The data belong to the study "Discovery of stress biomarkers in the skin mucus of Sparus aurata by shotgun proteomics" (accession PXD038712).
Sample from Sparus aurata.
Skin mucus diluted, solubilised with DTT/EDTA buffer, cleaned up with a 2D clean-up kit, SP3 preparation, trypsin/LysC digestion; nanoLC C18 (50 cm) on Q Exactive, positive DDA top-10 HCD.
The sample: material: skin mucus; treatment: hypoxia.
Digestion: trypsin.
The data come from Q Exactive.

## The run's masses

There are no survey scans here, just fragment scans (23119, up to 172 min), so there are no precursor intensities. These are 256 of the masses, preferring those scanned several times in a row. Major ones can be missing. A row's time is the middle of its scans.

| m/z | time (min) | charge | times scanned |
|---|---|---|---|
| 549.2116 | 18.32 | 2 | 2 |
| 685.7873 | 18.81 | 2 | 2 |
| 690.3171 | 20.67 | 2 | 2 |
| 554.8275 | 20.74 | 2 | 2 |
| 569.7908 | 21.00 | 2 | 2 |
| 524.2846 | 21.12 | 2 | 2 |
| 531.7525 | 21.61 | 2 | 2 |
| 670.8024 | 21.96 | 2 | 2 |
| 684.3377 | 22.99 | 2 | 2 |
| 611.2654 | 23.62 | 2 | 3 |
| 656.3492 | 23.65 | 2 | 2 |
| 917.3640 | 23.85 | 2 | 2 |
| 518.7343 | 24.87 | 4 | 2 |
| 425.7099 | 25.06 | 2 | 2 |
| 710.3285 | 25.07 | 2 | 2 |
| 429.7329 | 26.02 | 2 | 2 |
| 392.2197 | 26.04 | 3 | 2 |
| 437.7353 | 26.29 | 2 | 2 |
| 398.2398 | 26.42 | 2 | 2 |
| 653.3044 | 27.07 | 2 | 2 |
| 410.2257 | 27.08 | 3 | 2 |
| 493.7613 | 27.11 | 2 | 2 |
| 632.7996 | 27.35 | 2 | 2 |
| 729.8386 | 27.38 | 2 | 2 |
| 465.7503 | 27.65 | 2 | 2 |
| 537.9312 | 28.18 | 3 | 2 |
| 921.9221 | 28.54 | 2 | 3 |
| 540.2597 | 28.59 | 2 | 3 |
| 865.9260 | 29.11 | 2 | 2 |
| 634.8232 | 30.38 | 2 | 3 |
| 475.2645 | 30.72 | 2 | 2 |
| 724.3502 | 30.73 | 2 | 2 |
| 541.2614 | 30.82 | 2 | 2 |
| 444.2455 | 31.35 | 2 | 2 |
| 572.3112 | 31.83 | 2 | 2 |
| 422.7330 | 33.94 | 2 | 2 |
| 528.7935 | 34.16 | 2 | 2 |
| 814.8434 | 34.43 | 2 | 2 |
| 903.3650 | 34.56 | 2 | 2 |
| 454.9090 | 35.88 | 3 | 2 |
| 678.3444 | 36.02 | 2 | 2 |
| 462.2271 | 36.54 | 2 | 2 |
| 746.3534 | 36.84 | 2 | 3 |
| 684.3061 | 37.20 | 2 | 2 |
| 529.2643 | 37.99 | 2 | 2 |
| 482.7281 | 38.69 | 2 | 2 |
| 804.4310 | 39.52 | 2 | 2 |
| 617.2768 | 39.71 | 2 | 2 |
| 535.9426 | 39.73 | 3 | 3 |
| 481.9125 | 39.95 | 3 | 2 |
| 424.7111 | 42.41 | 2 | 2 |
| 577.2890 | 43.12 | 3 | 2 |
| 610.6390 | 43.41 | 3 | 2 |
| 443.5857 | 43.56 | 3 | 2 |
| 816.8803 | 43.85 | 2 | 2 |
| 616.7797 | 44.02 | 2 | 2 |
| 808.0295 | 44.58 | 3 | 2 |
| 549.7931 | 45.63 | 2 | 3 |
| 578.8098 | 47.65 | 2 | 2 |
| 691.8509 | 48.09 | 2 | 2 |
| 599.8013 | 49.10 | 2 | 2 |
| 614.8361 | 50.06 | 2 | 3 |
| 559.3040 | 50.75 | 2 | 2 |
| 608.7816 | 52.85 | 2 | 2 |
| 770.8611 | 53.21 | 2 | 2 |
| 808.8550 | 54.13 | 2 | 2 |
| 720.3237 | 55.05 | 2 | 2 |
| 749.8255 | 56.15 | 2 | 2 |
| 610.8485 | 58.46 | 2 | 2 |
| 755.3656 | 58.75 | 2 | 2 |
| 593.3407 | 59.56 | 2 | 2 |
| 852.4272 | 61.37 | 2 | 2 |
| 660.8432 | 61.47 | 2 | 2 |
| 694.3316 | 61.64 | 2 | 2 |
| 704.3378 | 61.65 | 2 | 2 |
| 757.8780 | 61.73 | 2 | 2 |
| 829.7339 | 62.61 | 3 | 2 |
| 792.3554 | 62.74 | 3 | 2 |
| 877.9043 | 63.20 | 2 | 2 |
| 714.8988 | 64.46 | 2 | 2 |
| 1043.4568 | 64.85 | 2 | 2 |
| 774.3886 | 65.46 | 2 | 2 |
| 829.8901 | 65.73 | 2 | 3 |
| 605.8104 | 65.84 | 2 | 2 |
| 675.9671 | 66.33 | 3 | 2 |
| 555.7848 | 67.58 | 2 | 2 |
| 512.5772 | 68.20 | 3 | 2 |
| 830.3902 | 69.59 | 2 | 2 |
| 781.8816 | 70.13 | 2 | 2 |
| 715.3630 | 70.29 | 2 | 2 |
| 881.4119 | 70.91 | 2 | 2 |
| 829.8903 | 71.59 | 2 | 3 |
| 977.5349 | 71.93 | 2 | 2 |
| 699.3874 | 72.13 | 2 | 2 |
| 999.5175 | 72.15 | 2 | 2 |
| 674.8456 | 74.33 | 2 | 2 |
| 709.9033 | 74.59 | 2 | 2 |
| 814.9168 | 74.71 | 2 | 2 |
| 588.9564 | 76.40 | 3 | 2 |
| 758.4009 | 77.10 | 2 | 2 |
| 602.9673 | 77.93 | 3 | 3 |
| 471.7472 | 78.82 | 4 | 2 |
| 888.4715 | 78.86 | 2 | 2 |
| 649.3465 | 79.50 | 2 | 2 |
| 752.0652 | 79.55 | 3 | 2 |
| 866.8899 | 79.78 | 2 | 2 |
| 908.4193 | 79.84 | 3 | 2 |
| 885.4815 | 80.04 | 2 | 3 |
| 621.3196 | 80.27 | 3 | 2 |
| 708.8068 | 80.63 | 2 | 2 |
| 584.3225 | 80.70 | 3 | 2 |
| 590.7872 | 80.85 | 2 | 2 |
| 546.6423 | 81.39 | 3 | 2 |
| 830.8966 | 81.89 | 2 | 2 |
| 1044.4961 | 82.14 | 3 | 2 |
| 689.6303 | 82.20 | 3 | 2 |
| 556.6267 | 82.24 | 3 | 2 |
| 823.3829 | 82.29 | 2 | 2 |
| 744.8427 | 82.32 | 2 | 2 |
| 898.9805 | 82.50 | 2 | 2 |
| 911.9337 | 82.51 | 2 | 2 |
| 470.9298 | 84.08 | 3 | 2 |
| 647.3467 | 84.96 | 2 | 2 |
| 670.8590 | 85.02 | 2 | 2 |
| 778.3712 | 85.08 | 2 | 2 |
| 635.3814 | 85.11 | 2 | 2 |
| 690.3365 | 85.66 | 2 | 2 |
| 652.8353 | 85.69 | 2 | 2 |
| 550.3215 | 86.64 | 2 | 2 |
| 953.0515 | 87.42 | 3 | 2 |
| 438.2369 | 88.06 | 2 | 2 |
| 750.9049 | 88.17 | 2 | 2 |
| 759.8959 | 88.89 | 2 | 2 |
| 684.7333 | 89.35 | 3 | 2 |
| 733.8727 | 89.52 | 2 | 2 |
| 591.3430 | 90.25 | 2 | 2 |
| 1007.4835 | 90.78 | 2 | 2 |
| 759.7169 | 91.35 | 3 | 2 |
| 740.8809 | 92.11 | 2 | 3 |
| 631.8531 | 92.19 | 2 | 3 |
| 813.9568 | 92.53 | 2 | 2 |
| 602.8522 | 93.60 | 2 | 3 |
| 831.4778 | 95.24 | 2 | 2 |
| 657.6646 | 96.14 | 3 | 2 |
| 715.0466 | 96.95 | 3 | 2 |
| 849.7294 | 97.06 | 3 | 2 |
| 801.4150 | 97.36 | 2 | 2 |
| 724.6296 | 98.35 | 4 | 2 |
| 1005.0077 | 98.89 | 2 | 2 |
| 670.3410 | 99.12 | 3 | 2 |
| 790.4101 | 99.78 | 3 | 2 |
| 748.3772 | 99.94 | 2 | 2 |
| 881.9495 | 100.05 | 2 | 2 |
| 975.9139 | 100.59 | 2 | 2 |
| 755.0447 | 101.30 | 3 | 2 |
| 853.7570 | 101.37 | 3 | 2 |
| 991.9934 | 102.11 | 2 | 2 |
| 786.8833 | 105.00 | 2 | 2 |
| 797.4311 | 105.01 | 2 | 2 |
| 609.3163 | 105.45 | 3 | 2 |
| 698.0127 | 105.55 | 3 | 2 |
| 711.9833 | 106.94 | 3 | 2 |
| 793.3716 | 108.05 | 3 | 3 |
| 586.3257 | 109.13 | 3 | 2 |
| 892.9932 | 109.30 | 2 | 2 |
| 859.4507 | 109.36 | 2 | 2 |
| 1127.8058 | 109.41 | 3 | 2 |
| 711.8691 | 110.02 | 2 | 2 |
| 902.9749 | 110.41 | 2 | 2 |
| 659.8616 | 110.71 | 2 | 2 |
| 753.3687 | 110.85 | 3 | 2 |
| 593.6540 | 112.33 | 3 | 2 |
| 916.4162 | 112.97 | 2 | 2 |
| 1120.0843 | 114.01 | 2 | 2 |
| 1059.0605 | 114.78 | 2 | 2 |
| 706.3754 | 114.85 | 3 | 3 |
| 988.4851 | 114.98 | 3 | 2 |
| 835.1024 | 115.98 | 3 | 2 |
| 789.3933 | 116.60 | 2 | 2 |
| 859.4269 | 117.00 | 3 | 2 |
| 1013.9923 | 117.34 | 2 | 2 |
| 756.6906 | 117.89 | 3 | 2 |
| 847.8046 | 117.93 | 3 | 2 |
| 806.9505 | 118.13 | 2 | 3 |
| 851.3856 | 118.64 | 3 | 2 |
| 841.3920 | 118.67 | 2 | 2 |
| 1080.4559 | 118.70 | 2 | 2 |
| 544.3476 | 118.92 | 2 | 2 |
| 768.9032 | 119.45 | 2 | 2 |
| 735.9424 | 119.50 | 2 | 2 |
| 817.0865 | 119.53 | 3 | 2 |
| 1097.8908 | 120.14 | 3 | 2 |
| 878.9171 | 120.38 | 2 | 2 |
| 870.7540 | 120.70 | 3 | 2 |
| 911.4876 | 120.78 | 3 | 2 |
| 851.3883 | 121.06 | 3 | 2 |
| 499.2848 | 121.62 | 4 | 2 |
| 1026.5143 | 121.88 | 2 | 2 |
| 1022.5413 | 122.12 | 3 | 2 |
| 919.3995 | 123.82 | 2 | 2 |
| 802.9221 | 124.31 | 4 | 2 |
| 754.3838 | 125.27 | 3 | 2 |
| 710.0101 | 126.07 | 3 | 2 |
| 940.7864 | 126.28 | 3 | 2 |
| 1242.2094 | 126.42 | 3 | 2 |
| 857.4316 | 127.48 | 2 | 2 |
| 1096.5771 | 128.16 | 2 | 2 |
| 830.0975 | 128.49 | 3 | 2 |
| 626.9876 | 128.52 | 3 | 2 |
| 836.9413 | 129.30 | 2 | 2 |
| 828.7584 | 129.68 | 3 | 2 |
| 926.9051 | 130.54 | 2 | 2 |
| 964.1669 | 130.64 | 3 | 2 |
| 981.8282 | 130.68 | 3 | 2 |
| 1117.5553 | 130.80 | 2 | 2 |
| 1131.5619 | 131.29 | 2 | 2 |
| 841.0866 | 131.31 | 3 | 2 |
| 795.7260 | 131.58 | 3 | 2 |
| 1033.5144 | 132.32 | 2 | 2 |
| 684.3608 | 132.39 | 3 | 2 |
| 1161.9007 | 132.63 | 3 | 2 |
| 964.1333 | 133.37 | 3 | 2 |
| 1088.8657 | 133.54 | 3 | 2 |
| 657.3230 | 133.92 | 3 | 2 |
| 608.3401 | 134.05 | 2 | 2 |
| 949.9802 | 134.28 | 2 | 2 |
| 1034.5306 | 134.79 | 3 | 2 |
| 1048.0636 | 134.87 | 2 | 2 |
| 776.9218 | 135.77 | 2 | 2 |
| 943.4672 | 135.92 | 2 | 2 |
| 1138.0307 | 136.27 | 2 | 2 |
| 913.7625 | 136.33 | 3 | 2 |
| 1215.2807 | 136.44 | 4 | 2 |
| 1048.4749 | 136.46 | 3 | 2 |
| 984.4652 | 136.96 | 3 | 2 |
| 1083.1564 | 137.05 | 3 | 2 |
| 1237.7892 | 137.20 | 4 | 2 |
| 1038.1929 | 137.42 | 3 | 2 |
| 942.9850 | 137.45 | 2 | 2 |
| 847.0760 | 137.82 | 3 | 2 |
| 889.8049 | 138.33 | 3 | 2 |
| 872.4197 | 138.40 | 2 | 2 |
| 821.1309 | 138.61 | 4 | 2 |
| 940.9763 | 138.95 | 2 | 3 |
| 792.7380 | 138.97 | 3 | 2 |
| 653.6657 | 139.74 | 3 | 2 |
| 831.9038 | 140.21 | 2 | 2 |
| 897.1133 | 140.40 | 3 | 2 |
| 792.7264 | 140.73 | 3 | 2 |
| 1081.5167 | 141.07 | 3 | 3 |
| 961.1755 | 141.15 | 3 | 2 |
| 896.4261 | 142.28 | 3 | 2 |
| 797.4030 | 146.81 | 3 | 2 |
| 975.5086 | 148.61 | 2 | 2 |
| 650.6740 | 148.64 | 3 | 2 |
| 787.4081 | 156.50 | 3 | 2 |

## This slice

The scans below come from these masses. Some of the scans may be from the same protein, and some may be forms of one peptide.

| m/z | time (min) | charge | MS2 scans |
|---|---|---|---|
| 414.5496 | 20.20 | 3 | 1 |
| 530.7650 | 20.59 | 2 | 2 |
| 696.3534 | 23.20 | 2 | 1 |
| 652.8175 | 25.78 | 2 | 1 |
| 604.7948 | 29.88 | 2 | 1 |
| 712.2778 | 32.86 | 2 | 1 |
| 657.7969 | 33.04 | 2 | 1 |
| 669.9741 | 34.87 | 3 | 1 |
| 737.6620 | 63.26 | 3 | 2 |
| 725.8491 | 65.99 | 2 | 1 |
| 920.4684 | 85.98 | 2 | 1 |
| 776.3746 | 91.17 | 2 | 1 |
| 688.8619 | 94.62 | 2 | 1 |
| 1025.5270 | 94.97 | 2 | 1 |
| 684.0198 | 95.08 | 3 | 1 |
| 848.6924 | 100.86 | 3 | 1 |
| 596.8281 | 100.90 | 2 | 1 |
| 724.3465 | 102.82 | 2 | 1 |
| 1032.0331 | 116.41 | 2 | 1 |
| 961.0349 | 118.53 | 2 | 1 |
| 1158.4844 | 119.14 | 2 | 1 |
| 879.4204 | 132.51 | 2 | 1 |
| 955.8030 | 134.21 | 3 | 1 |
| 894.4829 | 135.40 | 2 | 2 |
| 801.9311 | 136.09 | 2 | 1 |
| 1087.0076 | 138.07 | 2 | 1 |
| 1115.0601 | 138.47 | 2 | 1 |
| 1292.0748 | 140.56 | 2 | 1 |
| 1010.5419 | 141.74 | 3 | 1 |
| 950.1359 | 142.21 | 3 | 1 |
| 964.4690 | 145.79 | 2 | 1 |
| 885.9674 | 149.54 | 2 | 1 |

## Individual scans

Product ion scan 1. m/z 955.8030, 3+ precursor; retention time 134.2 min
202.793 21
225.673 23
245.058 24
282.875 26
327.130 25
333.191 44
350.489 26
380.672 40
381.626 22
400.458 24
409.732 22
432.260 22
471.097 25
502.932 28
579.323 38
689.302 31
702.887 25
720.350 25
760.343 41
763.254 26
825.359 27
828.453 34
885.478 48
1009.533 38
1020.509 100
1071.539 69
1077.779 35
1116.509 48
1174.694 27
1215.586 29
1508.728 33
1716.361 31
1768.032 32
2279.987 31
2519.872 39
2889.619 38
Matches:
1. RAEM[Oxidation]ANAIDQYVSNTIGEGPDLAVWK at M+1	90%
From: Bifunctional purine biosynthesis protein ATIC (ATIC, A0A671WYC6)
Identified fragments:
333.191: y2
380.672: b7²⁺
432.260: y3
689.302: b6
760.343: b7
828.453: y7
885.478: y8
1071.539: y10
1116.509: b10

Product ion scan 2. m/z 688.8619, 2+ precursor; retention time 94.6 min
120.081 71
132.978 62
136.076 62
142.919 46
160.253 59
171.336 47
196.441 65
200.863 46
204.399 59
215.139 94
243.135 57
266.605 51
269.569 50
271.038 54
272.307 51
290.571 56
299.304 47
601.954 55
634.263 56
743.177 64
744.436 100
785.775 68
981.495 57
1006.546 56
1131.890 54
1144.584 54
Matches:
1. EIQDFSGLQALR	90%
From: Ran GTPase-activating protein 1 (RANGAP1, A0A671W4I6)
Identified fragments:
120.081: immonium F
215.139: a2
243.135: b2
744.436: y7
1006.546: y9

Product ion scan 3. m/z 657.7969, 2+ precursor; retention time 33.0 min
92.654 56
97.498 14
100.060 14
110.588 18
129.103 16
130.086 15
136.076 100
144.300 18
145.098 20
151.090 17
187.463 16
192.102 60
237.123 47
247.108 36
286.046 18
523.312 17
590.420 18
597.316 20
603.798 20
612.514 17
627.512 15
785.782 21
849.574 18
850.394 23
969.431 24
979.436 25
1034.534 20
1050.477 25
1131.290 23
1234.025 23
Matches:
1. YTAEEMQSVEK	90%
From: a variant or close relative of GTPase IMAP family member 7-like (LOC115591705, A0A671V9X4)
Identified fragments:
129.103: y1-H2O
130.086: y1-NH3
136.076: immonium Y
237.123: a2
247.108: b2-H2O
850.394: y7
979.436: y8
1050.477: y9

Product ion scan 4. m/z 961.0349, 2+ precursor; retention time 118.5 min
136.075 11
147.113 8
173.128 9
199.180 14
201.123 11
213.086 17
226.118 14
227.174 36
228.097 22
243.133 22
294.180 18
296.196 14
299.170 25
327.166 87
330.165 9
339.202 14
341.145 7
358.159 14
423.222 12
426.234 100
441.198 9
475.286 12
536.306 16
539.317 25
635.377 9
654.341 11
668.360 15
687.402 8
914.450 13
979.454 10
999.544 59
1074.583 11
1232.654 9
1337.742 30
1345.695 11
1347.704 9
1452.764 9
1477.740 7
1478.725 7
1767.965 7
Matches:
1. LLLEDPQLPSGALIDQAK	90%
From: Tripartite motif containing 35-12 (A0A671XAA2)
Identified fragments:
147.113: y1
199.180: a2
201.123: y2-NH3
227.174: b2
339.202: int. PQL
341.145: int. DPQ
358.159: int. LED
426.234: int. QLPS
539.317: int. PSGALI
687.402: y6
999.544: y10
1337.742: y13
1452.764: y14

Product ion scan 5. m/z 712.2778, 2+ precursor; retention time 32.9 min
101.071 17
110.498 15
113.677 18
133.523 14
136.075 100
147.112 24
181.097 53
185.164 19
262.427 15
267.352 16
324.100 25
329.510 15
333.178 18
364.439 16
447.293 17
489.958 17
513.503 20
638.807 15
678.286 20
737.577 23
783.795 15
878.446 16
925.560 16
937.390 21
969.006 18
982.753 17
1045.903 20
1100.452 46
Matches:
1. YC[Carbamidomethyl]YMQSEEDAK	99%
From: Globoside alpha-1,3-N-acetylgalactosaminyltransferase 1-like (LOC115580400, A0A671YBV5)
Identified fragments:
101.071: immonium Q
136.075: immonium Y
147.112: y1
324.100: b2
333.178: y3
678.286: y6
937.390: y8
1100.452: y9

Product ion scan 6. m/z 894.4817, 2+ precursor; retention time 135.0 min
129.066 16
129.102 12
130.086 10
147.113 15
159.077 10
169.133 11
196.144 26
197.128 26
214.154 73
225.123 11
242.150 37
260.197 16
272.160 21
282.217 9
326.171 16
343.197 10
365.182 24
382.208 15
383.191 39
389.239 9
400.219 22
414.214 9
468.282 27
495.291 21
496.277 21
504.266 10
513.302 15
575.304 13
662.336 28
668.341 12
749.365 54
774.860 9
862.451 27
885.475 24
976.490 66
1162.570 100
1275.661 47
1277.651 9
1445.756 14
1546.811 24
Matches:
1. QITGLLWNLSSADELK	99%
From: Plakophilin 1 (PKP1, A0A671YI06)
Identified fragments:
129.102: y1-H2O
130.086: y1-NH3
147.113: y1
159.077: int. TG
214.154: a2
225.123: b2-NH3
242.150: b2
260.197: y2
272.160: int. ITG
326.171: b3-NH3
343.197: b3
382.208: b4-H2O
383.191: b4-NH3
389.239: y3
400.219: b4
414.214: int. LWN
495.291: b5-H2O
496.277: b5-NH3
504.266: y4
513.302: b5
575.304: y5
662.336: y6
749.365: y7
862.451: y8
885.475: precursor-H2O²⁺
976.490: y9
1162.570: y10
1275.661: y11
1445.756: y13
1546.811: y14

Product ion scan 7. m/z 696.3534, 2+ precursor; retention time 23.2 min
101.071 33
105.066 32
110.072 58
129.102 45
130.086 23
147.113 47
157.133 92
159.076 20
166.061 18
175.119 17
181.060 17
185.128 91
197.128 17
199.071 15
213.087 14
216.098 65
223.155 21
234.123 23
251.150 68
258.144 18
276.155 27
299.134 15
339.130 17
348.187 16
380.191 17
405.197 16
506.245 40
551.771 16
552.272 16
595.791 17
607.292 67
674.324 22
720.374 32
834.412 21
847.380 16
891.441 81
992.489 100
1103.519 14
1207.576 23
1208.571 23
Matches:
1. LASQTGNITTEEK	99%
From: Zinc finger CCCH-type containing 11A (zc3h11a, A0A671UBU3)
Identified fragments:
101.071: immonium Q
129.102: y1-H2O
130.086: y1-NH3
147.113: y1
157.133: a2
159.076: int. AS
185.128: b2
216.098: int. SQ
258.144: y2-H2O
276.155: y2
405.197: y3
506.245: y4
551.771: y10-H2O²⁺
552.272: y10-H2O²⁺ iso1
607.292: y5
720.374: y6
834.412: y7
891.441: y8
992.489: y9
1103.519: y10-NH3
1207.576: y11
1208.571: y11 iso1

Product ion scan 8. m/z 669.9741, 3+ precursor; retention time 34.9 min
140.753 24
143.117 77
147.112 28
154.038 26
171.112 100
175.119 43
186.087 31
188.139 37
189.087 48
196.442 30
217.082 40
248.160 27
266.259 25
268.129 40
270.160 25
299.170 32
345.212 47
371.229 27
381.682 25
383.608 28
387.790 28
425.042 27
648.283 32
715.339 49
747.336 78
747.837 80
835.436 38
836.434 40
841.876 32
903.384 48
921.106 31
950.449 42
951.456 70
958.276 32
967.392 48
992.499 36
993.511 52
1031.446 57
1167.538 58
Matches:
1. LGQSEPTSLQHDM[Oxidation]ETYR	90%
From: Transketolase (TKTL2, A0A671UQV0)
Identified fragments:
143.117: a2
171.112: b2
175.119: y1
299.170: b3
648.283: y10²⁺
715.339: y12-CH4SO²⁺
747.336: y12²⁺
747.837: y12²⁺ iso1
967.392: y7
1031.446: y8-CH4SO

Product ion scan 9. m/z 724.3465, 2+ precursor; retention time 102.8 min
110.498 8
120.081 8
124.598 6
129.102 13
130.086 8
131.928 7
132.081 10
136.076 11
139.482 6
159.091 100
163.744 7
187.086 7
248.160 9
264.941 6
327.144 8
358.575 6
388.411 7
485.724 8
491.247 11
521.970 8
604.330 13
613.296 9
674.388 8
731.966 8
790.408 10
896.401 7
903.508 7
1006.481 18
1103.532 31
Matches:
1. ASWPSEWLQDTK	99%
From: Glutathione S-transferase rho (LOC115578778, A0A671U4W1)
Identified fragments:
129.102: y1-H2O
130.086: y1-NH3
159.091: immonium W
248.160: y2
327.144: b3-H2O
491.247: y4
604.330: y5
613.296: int. PSEWL
790.408: y6
1006.481: y8
1103.532: y9

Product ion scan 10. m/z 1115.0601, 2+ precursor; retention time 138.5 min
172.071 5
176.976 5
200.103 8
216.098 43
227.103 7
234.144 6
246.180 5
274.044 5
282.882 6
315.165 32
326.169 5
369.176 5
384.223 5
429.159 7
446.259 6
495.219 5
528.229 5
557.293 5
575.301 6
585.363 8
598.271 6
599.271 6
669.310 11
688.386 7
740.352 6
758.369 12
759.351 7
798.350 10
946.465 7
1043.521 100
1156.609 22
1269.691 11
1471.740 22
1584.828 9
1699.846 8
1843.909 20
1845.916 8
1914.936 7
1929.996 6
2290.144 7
Matches:
1. TNVAGSDLSDLLPEEIEAEVK	99%
From: Nucleolar protein 58 (NOP58, A0A671Z2K8)
Identified fragments:
216.098: b2
227.103: int. PE
246.180: y2
315.165: b3
369.176: b4-NH3
446.259: y4
557.293: y5-H2O
575.301: y5
598.271: int. PEEIE
669.310: int. PEEIEA
688.386: y6
740.352: b8-H2O
758.369: b8
946.465: y8
1043.521: y9
1156.609: y10
1269.691: y11
1471.740: y13
1584.828: y14
1699.846: y15
1843.909: y17
1914.936: y18

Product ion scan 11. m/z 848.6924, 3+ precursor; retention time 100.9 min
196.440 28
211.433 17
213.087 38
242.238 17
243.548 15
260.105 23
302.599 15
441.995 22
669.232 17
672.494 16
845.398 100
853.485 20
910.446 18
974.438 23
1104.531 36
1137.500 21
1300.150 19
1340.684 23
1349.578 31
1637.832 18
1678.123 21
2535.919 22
Matches:
1. NGNYC[Carbamidomethyl]VLQMDPDYEPDETEVR	60%
From: Bifunctional purine biosynthesis protein ATIC (ATIC, A0A671WYC6), if the peptide is right
Identified fragments:
845.398: y7
974.438: y8
1137.500: y9
1349.578: y11

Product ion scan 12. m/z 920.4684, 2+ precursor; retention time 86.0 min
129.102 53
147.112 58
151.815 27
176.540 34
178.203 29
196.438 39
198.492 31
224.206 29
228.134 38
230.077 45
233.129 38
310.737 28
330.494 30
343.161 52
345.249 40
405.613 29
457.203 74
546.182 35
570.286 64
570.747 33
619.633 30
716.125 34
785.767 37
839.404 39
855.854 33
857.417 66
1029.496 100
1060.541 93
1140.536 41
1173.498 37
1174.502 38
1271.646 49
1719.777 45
Matches:
1. INDNLLQTAHEMDVVK	99%
From: GDP-L-fucose synthase (GFUS, A0A671UWY8)
Identified fragments:
129.102: y1-H2O
147.112: y1
228.134: b2
343.161: b3
345.249: y3
457.203: b4
570.286: b5
839.404: y7-H2O
857.417: y7
1029.496: y9
1140.536: y10-NH3

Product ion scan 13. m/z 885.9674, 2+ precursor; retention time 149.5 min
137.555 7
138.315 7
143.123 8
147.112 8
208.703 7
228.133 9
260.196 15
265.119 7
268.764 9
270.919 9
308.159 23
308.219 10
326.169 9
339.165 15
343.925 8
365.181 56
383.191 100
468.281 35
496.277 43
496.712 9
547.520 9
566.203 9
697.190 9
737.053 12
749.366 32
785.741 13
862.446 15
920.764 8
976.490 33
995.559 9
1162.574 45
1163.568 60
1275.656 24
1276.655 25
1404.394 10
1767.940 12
Against scan 6, the neutral mass is about 17.03 Da lighter. Recurring here: scan 6's y1, y2, y7, y8, y9, y10 and y11. Shifted by that mass: that scan's b3 to 326.169, b4 to 383.191, b5 to 496.277.
Matches:
1. [Gln->pyro-Glu]-QITGLLWNLSSADELK	99%
From: Plakophilin 1 (PKP1, A0A671YI06)
Identified fragments:
147.112: y1
228.133: int. NL
260.196: y2
308.159: b3-H2O
326.169: b3
365.181: b4-H2O
383.191: b4
468.281: a5
496.277: b5
749.366: y7
862.446: y8
976.490: y9
1162.574: y10
1163.568: y10 iso1
1275.656: y11
1276.655: y11 iso1

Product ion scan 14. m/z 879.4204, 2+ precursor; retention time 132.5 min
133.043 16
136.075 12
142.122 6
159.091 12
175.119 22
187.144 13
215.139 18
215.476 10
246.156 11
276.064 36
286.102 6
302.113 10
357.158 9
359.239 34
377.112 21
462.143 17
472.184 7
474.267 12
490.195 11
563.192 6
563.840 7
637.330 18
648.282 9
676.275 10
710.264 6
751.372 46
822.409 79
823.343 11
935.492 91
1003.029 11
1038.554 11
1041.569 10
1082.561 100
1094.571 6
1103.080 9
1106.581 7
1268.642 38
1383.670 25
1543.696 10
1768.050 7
Matches:
1. LTC[Carbamidomethyl]DWFLANYDIAR	99%
From: GDP-L-fucose synthase (GFUS, A0A671UWY8)
Identified fragments:
133.043: immonium C(cam)
136.075: immonium Y
159.091: immonium W
175.119: y1
187.144: a2
215.139: b2
246.156: y2
276.064: int. C[Carbamidomethyl]D
302.113: int. DW
357.158: b3-H2O
359.239: y3
377.112: int. TC[Carbamidomethyl]D
462.143: int. C[Carbamidomethyl]DW
472.184: b4-H2O
474.267: y4
490.195: b4
563.192: int. TC[Carbamidomethyl]DW
637.330: y5
648.282: a5
676.275: b5
751.372: y6
822.409: y7
823.343: b6
935.492: y8
1082.561: y9
1268.642: y10
1383.670: y11
1543.696: y12

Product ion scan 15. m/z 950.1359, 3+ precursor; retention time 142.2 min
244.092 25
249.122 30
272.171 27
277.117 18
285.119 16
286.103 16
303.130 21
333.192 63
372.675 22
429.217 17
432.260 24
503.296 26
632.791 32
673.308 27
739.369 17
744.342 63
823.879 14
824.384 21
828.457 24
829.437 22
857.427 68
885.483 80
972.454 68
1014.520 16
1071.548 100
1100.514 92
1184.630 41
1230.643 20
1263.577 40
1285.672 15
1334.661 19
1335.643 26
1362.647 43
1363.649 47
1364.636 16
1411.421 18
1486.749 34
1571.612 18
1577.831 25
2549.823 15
Matches:
1. RAEMANAIDQYVSNTIGEGPDLAVWK	99%
From: Bifunctional purine biosynthesis protein ATIC (ATIC, A0A671WYC6)
Identified fragments:
244.092: int. DQ
285.119: int. SNT-H2O
303.130: int. SNT
333.192: y2
372.675: b7²⁺
429.217: b8²⁺
432.260: y3
503.296: y4
673.308: b6
744.342: b7
823.879: b15-H2O²⁺
824.384: b15-H2O²⁺ iso1
828.457: y7
829.437: a8
857.427: b8
885.483: y8
972.454: b9
1014.520: y9
1071.548: y10
1100.514: b10
1184.630: y11
1263.577: b11
1285.672: y12
1362.647: b12
1363.649: b12 iso1
1486.749: y14

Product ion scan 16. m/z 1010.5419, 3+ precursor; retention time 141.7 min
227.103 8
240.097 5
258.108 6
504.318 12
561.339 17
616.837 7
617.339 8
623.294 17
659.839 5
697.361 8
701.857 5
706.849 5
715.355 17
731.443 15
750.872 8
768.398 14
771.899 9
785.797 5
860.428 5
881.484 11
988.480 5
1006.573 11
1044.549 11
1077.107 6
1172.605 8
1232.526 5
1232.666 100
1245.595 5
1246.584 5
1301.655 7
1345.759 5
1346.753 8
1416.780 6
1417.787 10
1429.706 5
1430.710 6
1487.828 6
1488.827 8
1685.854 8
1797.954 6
Matches:
1. LAPSRQDIYQEQLAAIPEFQGLGPLFK	99%
From: Coatomer subunit gamma (COPG2, A0A671Z1E9)
Identified fragments:
227.103: int. PE
240.097: int. QE-H2O
258.108: int. QE
504.318: y4
561.339: y5
616.837: y11²⁺
617.339: y11²⁺ iso1
697.361: int. PSRQDI
706.849: b12-NH3²⁺
715.355: b12²⁺
731.443: y7
768.398: b7
771.899: b13²⁺
881.484: b8
1006.573: y9
1044.549: b9
1172.605: b10
1232.666: y11
1301.655: b11
1345.759: y12
1346.753: y12 iso1
1416.780: y13
1417.787: y13 iso1
1429.706: b12
1430.710: b12 iso1
1487.828: y14
1488.827: y14 iso1
1797.954: b16

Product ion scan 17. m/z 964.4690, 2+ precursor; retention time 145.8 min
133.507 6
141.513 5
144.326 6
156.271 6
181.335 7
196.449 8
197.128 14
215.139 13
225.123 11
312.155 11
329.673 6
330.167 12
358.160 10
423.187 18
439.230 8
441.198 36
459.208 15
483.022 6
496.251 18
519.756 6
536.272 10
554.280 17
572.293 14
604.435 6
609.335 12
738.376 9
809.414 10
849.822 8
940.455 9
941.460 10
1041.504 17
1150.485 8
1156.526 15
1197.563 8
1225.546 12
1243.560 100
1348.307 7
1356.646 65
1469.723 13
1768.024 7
Matches:
1. ELDTLISDTMAELGTYR	99%
From: Apolipoprotein Eb (apoeb, A0A2R2UKZ3)
Identified fragments:
215.139: a2
225.123: b2-H2O
330.167: a3
358.160: b3
439.230: y3
441.198: b4-H2O
459.208: b4
496.251: y4
554.280: b5-H2O
572.293: b5
609.335: y5
738.376: y6
809.414: y7
940.455: y8
941.460: y8 iso1
1041.504: y9
1156.526: y10
1225.546: y11-H2O
1243.560: y11
1356.646: y12
1469.723: y13

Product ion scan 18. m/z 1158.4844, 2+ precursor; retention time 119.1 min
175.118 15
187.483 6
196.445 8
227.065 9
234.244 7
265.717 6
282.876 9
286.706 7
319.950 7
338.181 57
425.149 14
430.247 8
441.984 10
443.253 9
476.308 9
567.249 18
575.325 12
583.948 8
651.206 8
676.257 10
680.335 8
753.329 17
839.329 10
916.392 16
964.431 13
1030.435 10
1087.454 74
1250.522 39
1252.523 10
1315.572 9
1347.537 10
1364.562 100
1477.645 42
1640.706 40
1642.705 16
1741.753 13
Matches:
1. GIEDC[Carbamidomethyl]TYINYGNYWNDYR	99%
From: Galactose-specific lectin nattectin-like (LOC115584950, A0A671U3W7)
Identified fragments:
175.118: y1
338.181: y2
425.149: int. C[Carbamidomethyl]TY
567.249: y4
676.257: b6
753.329: y5
839.329: b7
916.392: y6
1030.435: y7
1087.454: y8
1250.522: y9
1347.537: y10-NH3
1364.562: y10
1477.645: y11
1640.706: y12
1741.753: y13

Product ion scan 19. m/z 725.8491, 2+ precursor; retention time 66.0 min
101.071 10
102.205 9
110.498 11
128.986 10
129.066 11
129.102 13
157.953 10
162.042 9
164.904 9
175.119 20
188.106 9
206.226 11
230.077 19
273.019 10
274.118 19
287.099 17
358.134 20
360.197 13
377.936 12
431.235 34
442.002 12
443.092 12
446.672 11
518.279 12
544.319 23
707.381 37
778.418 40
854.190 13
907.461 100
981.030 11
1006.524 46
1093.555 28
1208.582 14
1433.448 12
Matches:
1. AGNDSVEAYIAGQR	99%
From: Uncharacterized LOC115588455 (LOC115588455, A0A671TVD5)
Identified fragments:
101.071: a2
129.066: b2
175.119: y1
230.077: int. ND
287.099: int. GND
358.134: b4
360.197: y3
431.235: y4
544.319: y5
707.381: y6
778.418: y7
907.461: y8
1006.524: y9
1093.555: y10
1208.582: y11

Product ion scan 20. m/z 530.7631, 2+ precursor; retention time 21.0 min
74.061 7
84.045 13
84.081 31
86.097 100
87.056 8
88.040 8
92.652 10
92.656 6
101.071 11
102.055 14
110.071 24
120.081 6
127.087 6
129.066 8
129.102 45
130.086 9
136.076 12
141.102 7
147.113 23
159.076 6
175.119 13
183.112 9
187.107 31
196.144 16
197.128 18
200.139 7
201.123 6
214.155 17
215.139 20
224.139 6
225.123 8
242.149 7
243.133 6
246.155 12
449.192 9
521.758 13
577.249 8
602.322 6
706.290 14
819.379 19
Matches:
1. QIIEQC[Carbamidomethyl]GGR	99%
From: Uncharacterized LOC115588455 (LOC115588455, A0A671TVD5)
Identified fragments:
84.045: immonium E-H2O
86.097: immonium L/I
101.071: a1
102.055: immonium E
175.119: y1
214.155: a2
224.139: b2-H2O
225.123: b2-NH3
242.149: b2
449.192: y4
521.758: precursor-H2O²⁺
577.249: y5
706.290: y6
819.379: y7

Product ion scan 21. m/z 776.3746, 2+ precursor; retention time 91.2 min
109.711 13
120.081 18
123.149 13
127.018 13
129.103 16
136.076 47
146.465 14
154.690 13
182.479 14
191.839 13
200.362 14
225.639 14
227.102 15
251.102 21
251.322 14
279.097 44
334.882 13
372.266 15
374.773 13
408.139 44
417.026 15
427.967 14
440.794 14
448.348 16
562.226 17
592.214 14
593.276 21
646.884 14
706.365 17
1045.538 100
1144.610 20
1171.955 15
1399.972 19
Matches:
1. YDEVPELLSETEK	90%
From: Bifunctional purine biosynthesis protein ATIC (ATIC, A0A671WYC6)
Identified fragments:
129.103: y1-H2O
136.076: immonium Y
227.102: int. PE
251.102: a2
279.097: b2
408.139: b3
593.276: y5
706.365: y6
1045.538: y9
1144.610: y10

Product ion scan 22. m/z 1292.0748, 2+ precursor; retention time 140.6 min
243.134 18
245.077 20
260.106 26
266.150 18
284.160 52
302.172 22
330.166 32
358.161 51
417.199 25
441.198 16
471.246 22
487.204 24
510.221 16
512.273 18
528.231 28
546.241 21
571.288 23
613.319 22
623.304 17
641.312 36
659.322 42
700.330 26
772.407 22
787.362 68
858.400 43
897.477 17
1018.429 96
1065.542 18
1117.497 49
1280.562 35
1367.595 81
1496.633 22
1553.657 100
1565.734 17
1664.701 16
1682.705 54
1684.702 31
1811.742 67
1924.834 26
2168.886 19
Matches:
1. ISTLDELEEGESYVC[Carbamidomethyl]ASENFYK	99%
From: Doublecortin domain-containing protein (dcx, A0A671YP67)
Identified fragments:
243.134: int. EL
245.077: int. DE
260.106: int. VC[Carbamidomethyl]
284.160: b3-H2O
302.172: b3
330.166: int. TLD
358.161: int. LDE
417.199: int. STLD
471.246: int. LDEL
487.204: int. DELE
512.273: b5-H2O
571.288: y4
641.312: b6-H2O
659.322: b6
700.330: y5
772.407: b7
787.362: y6
858.400: y7
1018.429: y8
1117.497: y9
1280.562: y10
1367.595: y11
1496.633: y12
1553.657: y13
1565.734: b14
1664.701: y14-H2O
1682.705: y14
1811.742: y15
1924.834: y16
2168.886: y18

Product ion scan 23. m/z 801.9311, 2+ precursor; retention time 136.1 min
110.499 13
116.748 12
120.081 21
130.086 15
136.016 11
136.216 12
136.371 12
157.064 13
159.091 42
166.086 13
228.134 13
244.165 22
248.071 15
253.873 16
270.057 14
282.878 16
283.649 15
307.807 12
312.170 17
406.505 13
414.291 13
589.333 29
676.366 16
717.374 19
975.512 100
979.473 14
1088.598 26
Matches:
1. GLGTWLGLESPTFPK	90%
From: Synapse-associated protein 1 (SYAP1, A0A671TFG9)
Identified fragments:
120.081: immonium F
130.086: y1-NH3
159.091: immonium W
228.134: b3
244.165: y2
589.333: y5
676.366: y6
975.512: y9
1088.598: y10

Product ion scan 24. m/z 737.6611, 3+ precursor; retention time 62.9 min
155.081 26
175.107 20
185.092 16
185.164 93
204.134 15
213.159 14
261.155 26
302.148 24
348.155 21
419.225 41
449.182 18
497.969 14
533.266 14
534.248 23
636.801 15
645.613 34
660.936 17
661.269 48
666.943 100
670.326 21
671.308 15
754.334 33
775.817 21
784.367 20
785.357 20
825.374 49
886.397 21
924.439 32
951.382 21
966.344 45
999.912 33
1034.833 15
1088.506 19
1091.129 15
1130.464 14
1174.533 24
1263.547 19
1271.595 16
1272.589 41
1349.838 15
Matches:
1. VIPGFM[Oxidation]C[Carbamidomethyl]QGGDFTNHN[Deamidated]GTGGK	80%
2. VIPGFM[Oxidation]C[Carbamidomethyl]QGGDFTN[Deamidated]HNGTGGK	15%
From: Peptidyl-prolyl cis-trans isomerase (LOC115592637, A0A671YJV0)
Identified fragments under the best match:
185.164: a2
204.134: y2
213.159: b2
261.155: y3
302.148: int. PGF
419.225: y5
449.182: int. PGFM[Oxidation]
534.248: y6
666.943: y19³⁺
671.308: y7
775.817: y15²⁺
785.357: y8
886.397: y9
951.382: y18²⁺
999.912: y19²⁺

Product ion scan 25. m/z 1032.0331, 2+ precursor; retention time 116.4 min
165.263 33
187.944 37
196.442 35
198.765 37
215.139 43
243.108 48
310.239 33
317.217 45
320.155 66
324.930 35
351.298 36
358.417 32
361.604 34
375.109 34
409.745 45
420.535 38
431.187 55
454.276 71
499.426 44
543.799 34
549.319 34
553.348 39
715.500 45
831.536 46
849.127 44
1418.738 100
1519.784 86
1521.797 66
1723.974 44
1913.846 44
Matches:
1. TSNQLTFQDFTQVVHGLK	90%
From: Lymphocyte cytosolic protein 1 (L-plastin) (LCP1, A0A671TQQ4)
Identified fragments:
317.217: y3
431.187: b4
454.276: y4
553.348: y5
1418.738: y12
1519.784: y13

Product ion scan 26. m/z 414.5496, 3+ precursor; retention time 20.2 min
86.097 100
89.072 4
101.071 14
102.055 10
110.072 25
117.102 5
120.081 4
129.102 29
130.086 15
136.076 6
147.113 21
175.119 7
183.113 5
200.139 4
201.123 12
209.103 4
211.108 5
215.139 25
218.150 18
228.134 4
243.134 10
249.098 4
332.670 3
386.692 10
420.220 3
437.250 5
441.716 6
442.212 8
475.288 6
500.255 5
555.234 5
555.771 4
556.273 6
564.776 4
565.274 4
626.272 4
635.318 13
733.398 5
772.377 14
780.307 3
Matches:
1. LEVQHC[Carbamidomethyl]SGIAK	99%
From: Plakophilin 1 (PKP1, A0A671YI06)
Identified fragments:
86.097: immonium L/I
101.071: immonium Q
102.055: immonium E
110.072: immonium H
129.102: y1-H2O
130.086: y1-NH3
147.113: y1
200.139: y2-H2O
201.123: y2-NH3
215.139: a2
218.150: y2
228.134: int. VQ
243.134: b2
386.692: y7²⁺
441.716: y8-H2O²⁺
442.212: y8-NH3²⁺
475.288: y5
500.255: y9²⁺
555.771: y10-H2O²⁺
564.776: y10²⁺
565.274: y10²⁺ iso1
635.318: y6
772.377: y7

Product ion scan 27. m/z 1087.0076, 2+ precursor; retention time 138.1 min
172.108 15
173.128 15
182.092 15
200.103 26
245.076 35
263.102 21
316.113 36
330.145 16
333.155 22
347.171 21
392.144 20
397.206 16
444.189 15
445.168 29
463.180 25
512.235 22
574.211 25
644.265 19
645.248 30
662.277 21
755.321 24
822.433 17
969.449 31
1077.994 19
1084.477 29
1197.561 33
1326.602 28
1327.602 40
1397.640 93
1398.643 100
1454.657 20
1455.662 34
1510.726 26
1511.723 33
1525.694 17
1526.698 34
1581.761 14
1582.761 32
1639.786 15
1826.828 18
Matches:
1. QAFDEAIAELDTLNEDSYK at M+1	90%
From: Tyrosine 3-monooxygenase/tryptophan 5-monooxygenase activation protein beta (YWHAB, A0A671UQC4)
Identified fragments:
172.108: a2
182.092: b2-H2O
200.103: b2
245.076: int. DE
263.102: int. FD
316.113: int. DEA
330.145: b3-NH3
347.171: b3
392.144: int. FDE
397.206: y3
444.189: b4-H2O
445.168: b4-NH3
463.180: int. AFDE
512.235: y4
574.211: b5-NH3
644.265: b6-H2O
645.248: b6-NH3
662.277: b6
755.321: y6
969.449: y8
1077.994: precursor-NH3²⁺
1084.477: y9
1197.561: y10
1326.602: y11
1327.602: y11 iso1
1397.640: y12
1398.643: y12 iso1
1510.726: y13
1511.723: y13 iso1
1581.761: y14
1582.761: y14 iso1

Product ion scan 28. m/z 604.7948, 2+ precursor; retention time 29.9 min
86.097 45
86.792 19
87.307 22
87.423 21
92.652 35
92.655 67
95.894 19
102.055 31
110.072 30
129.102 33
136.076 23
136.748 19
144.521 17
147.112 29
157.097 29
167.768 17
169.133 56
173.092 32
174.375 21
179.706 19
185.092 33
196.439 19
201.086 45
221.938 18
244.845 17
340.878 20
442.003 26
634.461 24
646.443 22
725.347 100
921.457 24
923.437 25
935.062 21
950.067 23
Matches:
1. AESPVSSSVSMK	90%
From: NACHT domain-containing protein (A0A671W261)
Identified fragments:
102.055: immonium E
129.102: y1-H2O
147.112: y1
173.092: a2
201.086: b2
725.347: y7
921.457: y9

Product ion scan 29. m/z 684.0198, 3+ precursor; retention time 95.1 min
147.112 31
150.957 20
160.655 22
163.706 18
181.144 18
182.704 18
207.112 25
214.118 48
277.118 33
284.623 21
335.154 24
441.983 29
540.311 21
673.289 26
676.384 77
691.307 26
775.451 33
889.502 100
Matches:
1. FEQQSAVNSAVNVSDLTLK	90%
From: Plakophilin 1 (PKP1, A0A671YI06)
Identified fragments:
147.112: y1
214.118: int. VN
277.118: b2
673.289: b6-H2O
676.384: y6
691.307: b6
775.451: y7
889.502: y8

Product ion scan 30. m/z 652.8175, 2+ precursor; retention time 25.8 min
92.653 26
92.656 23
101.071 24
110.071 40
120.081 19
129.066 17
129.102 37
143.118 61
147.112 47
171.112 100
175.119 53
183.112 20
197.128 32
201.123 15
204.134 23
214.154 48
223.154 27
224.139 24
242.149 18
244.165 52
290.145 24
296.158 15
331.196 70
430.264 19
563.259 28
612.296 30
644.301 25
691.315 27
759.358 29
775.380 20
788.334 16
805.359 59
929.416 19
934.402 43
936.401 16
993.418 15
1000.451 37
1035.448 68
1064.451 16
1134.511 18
Matches:
1. AVVTENQC[Carbamidomethyl]IDR	99%
From: B-TFIID TATA-box binding protein associated factor 1 (BTAF1, A0A671V446)
Identified fragments:
101.071: immonium Q
143.118: a2
171.112: b2
175.119: y1
183.112: int. VT-H2O
201.123: int. VT
290.145: y2
563.259: y4
644.301: precursor-NH3²⁺
691.315: y5
788.334: y6-NH3
805.359: y6
934.402: y7
1035.448: y8
1134.511: y9

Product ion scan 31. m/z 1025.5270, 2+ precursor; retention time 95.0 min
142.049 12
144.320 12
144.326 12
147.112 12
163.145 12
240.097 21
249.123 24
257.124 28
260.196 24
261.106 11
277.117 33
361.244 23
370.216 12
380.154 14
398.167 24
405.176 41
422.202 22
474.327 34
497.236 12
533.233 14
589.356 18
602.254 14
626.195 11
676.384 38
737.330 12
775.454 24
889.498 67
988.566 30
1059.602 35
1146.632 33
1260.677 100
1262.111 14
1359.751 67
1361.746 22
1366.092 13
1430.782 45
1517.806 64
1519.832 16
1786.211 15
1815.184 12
The same neutral mass as scan 29, at another charge and at about the same time. Recurring here: that scan's b2, y1, y6, y7 and y8.
Matches:
1. FEQQSAVNSAVNVSDLTLK	99%
From: Plakophilin 1 (PKP1, A0A671YI06)
Identified fragments:
147.112: y1
249.123: a2
257.124: int. QQ
260.196: y2
277.117: b2
361.244: y3
405.176: b3
474.327: y4
533.233: b4
589.356: y5
602.254: b5-H2O
676.384: y6
775.454: y7
889.498: y8
988.566: y9
1059.602: y10
1146.632: y11
1260.677: y12
1359.751: y13
1430.782: y14
1517.806: y15

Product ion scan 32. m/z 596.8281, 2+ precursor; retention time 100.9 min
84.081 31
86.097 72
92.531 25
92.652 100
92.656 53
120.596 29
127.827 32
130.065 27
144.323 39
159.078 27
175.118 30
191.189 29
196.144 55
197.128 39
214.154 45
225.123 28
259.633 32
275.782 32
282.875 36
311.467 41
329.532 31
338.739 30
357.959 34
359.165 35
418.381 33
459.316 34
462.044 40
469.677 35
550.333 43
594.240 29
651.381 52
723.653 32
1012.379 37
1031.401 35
Matches: unassigned

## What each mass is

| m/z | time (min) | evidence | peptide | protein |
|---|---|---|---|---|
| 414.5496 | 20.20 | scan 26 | LEVQHC[Carbamidomethyl]SGIAK | PKP1 |
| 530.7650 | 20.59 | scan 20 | QIIEQC[Carbamidomethyl]GGR | Uncharacterized LOC115588455 (A0A671TVD5) |
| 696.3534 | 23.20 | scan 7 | LASQTGNITTEEK | zc3h11a |
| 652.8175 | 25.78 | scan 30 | AVVTENQC[Carbamidomethyl]IDR | BTAF1 |
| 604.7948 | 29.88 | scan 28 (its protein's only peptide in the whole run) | AESPVSSSVSMK | NACHT domain-containing protein (A0A671W261) (rests on one peptide) |
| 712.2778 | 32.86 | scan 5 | YC[Carbamidomethyl]YMQSEEDAK | Globoside alpha-1,3-N-acetylgalactosaminyltransferase 1-like (A0A671YBV5) |
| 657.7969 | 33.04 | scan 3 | YTAEEMQSVEK | a variant or close relative of GTPase IMAP family member 7-like (A0A671V9X4) |
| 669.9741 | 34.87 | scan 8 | LGQSEPTSLQHDM[Oxidation]ETYR | TKTL2 |
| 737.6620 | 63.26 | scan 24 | VIPGFM[Oxidation]C[Carbamidomethyl]QGGDFTNHN[Deamidated]GTGGK (site uncertain) | Peptidyl-prolyl cis-trans isomerase (A0A671YJV0) |
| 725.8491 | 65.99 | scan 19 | AGNDSVEAYIAGQR | Uncharacterized LOC115588455 (A0A671TVD5) |
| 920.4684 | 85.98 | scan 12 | INDNLLQTAHEMDVVK | GFUS |
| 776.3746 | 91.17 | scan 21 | YDEVPELLSETEK | ATIC |
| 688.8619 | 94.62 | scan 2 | EIQDFSGLQALR | RANGAP1 |
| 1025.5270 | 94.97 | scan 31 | FEQQSAVNSAVNVSDLTLK | PKP1 |
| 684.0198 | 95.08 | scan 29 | FEQQSAVNSAVNVSDLTLK | PKP1 |
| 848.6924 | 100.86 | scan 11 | NGNYC[Carbamidomethyl]VLQMDPDYEPDETEVR (uncertain) | ATIC, if the peptide is right |
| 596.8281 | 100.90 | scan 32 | no label | - |
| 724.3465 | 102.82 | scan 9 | ASWPSEWLQDTK | Glutathione S-transferase rho (A0A671U4W1) |
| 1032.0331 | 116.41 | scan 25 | TSNQLTFQDFTQVVHGLK | LCP1 |
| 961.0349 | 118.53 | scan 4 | LLLEDPQLPSGALIDQAK | Tripartite motif containing 35-12 (A0A671XAA2) |
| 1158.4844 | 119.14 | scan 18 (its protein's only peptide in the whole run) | GIEDC[Carbamidomethyl]TYINYGNYWNDYR | Galactose-specific lectin nattectin-like (A0A671U3W7) (rests on one peptide) |
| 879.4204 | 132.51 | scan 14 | LTC[Carbamidomethyl]DWFLANYDIAR | GFUS |
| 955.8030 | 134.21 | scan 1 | RAEM[Oxidation]ANAIDQYVSNTIGEGPDLAVWK at M+1 | ATIC |
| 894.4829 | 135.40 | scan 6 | QITGLLWNLSSADELK | PKP1 |
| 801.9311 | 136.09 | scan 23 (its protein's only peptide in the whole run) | GLGTWLGLESPTFPK | SYAP1 (rests on one peptide) |
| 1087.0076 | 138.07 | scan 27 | QAFDEAIAELDTLNEDSYK at M+1 | YWHAB |
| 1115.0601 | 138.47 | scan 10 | TNVAGSDLSDLLPEEIEAEVK | NOP58 |
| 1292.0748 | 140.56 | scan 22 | ISTLDELEEGESYVC[Carbamidomethyl]ASENFYK | dcx |
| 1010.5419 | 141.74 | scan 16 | LAPSRQDIYQEQLAAIPEFQGLGPLFK | COPG2 |
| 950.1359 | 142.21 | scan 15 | RAEMANAIDQYVSNTIGEGPDLAVWK | ATIC |
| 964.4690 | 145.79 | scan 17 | ELDTLISDTMAELGTYR | apoeb |
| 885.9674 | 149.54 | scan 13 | [Gln->pyro-Glu]-QITGLLWNLSSADELK | PKP1 |

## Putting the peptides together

- Scans 1, 15 and 21: 2 peptides of Bifunctional purine biosynthesis protein ATIC (ATIC, A0A671WYC6). These scans cover residues 483-508 and 511-523 of its 591 residues. Scan 11 may belong here too.
- Scans 6, 13, 26, 29 and 31: 3 peptides of Plakophilin 1 (PKP1, A0A671YI06). These scans cover residues 231-249, 324-334 and 350-365 of its 727 residues.
- Scans 12 and 14: 2 peptides of GDP-L-fucose synthase (GFUS, A0A671UWY8). These scans cover residues 96-111 and 310-323 of its 324 residues.
- Scans 19 and 20: 2 peptides of Uncharacterized LOC115588455 (LOC115588455, A0A671TVD5). These scans cover residues 160-168 and 533-546 of its 977 residues.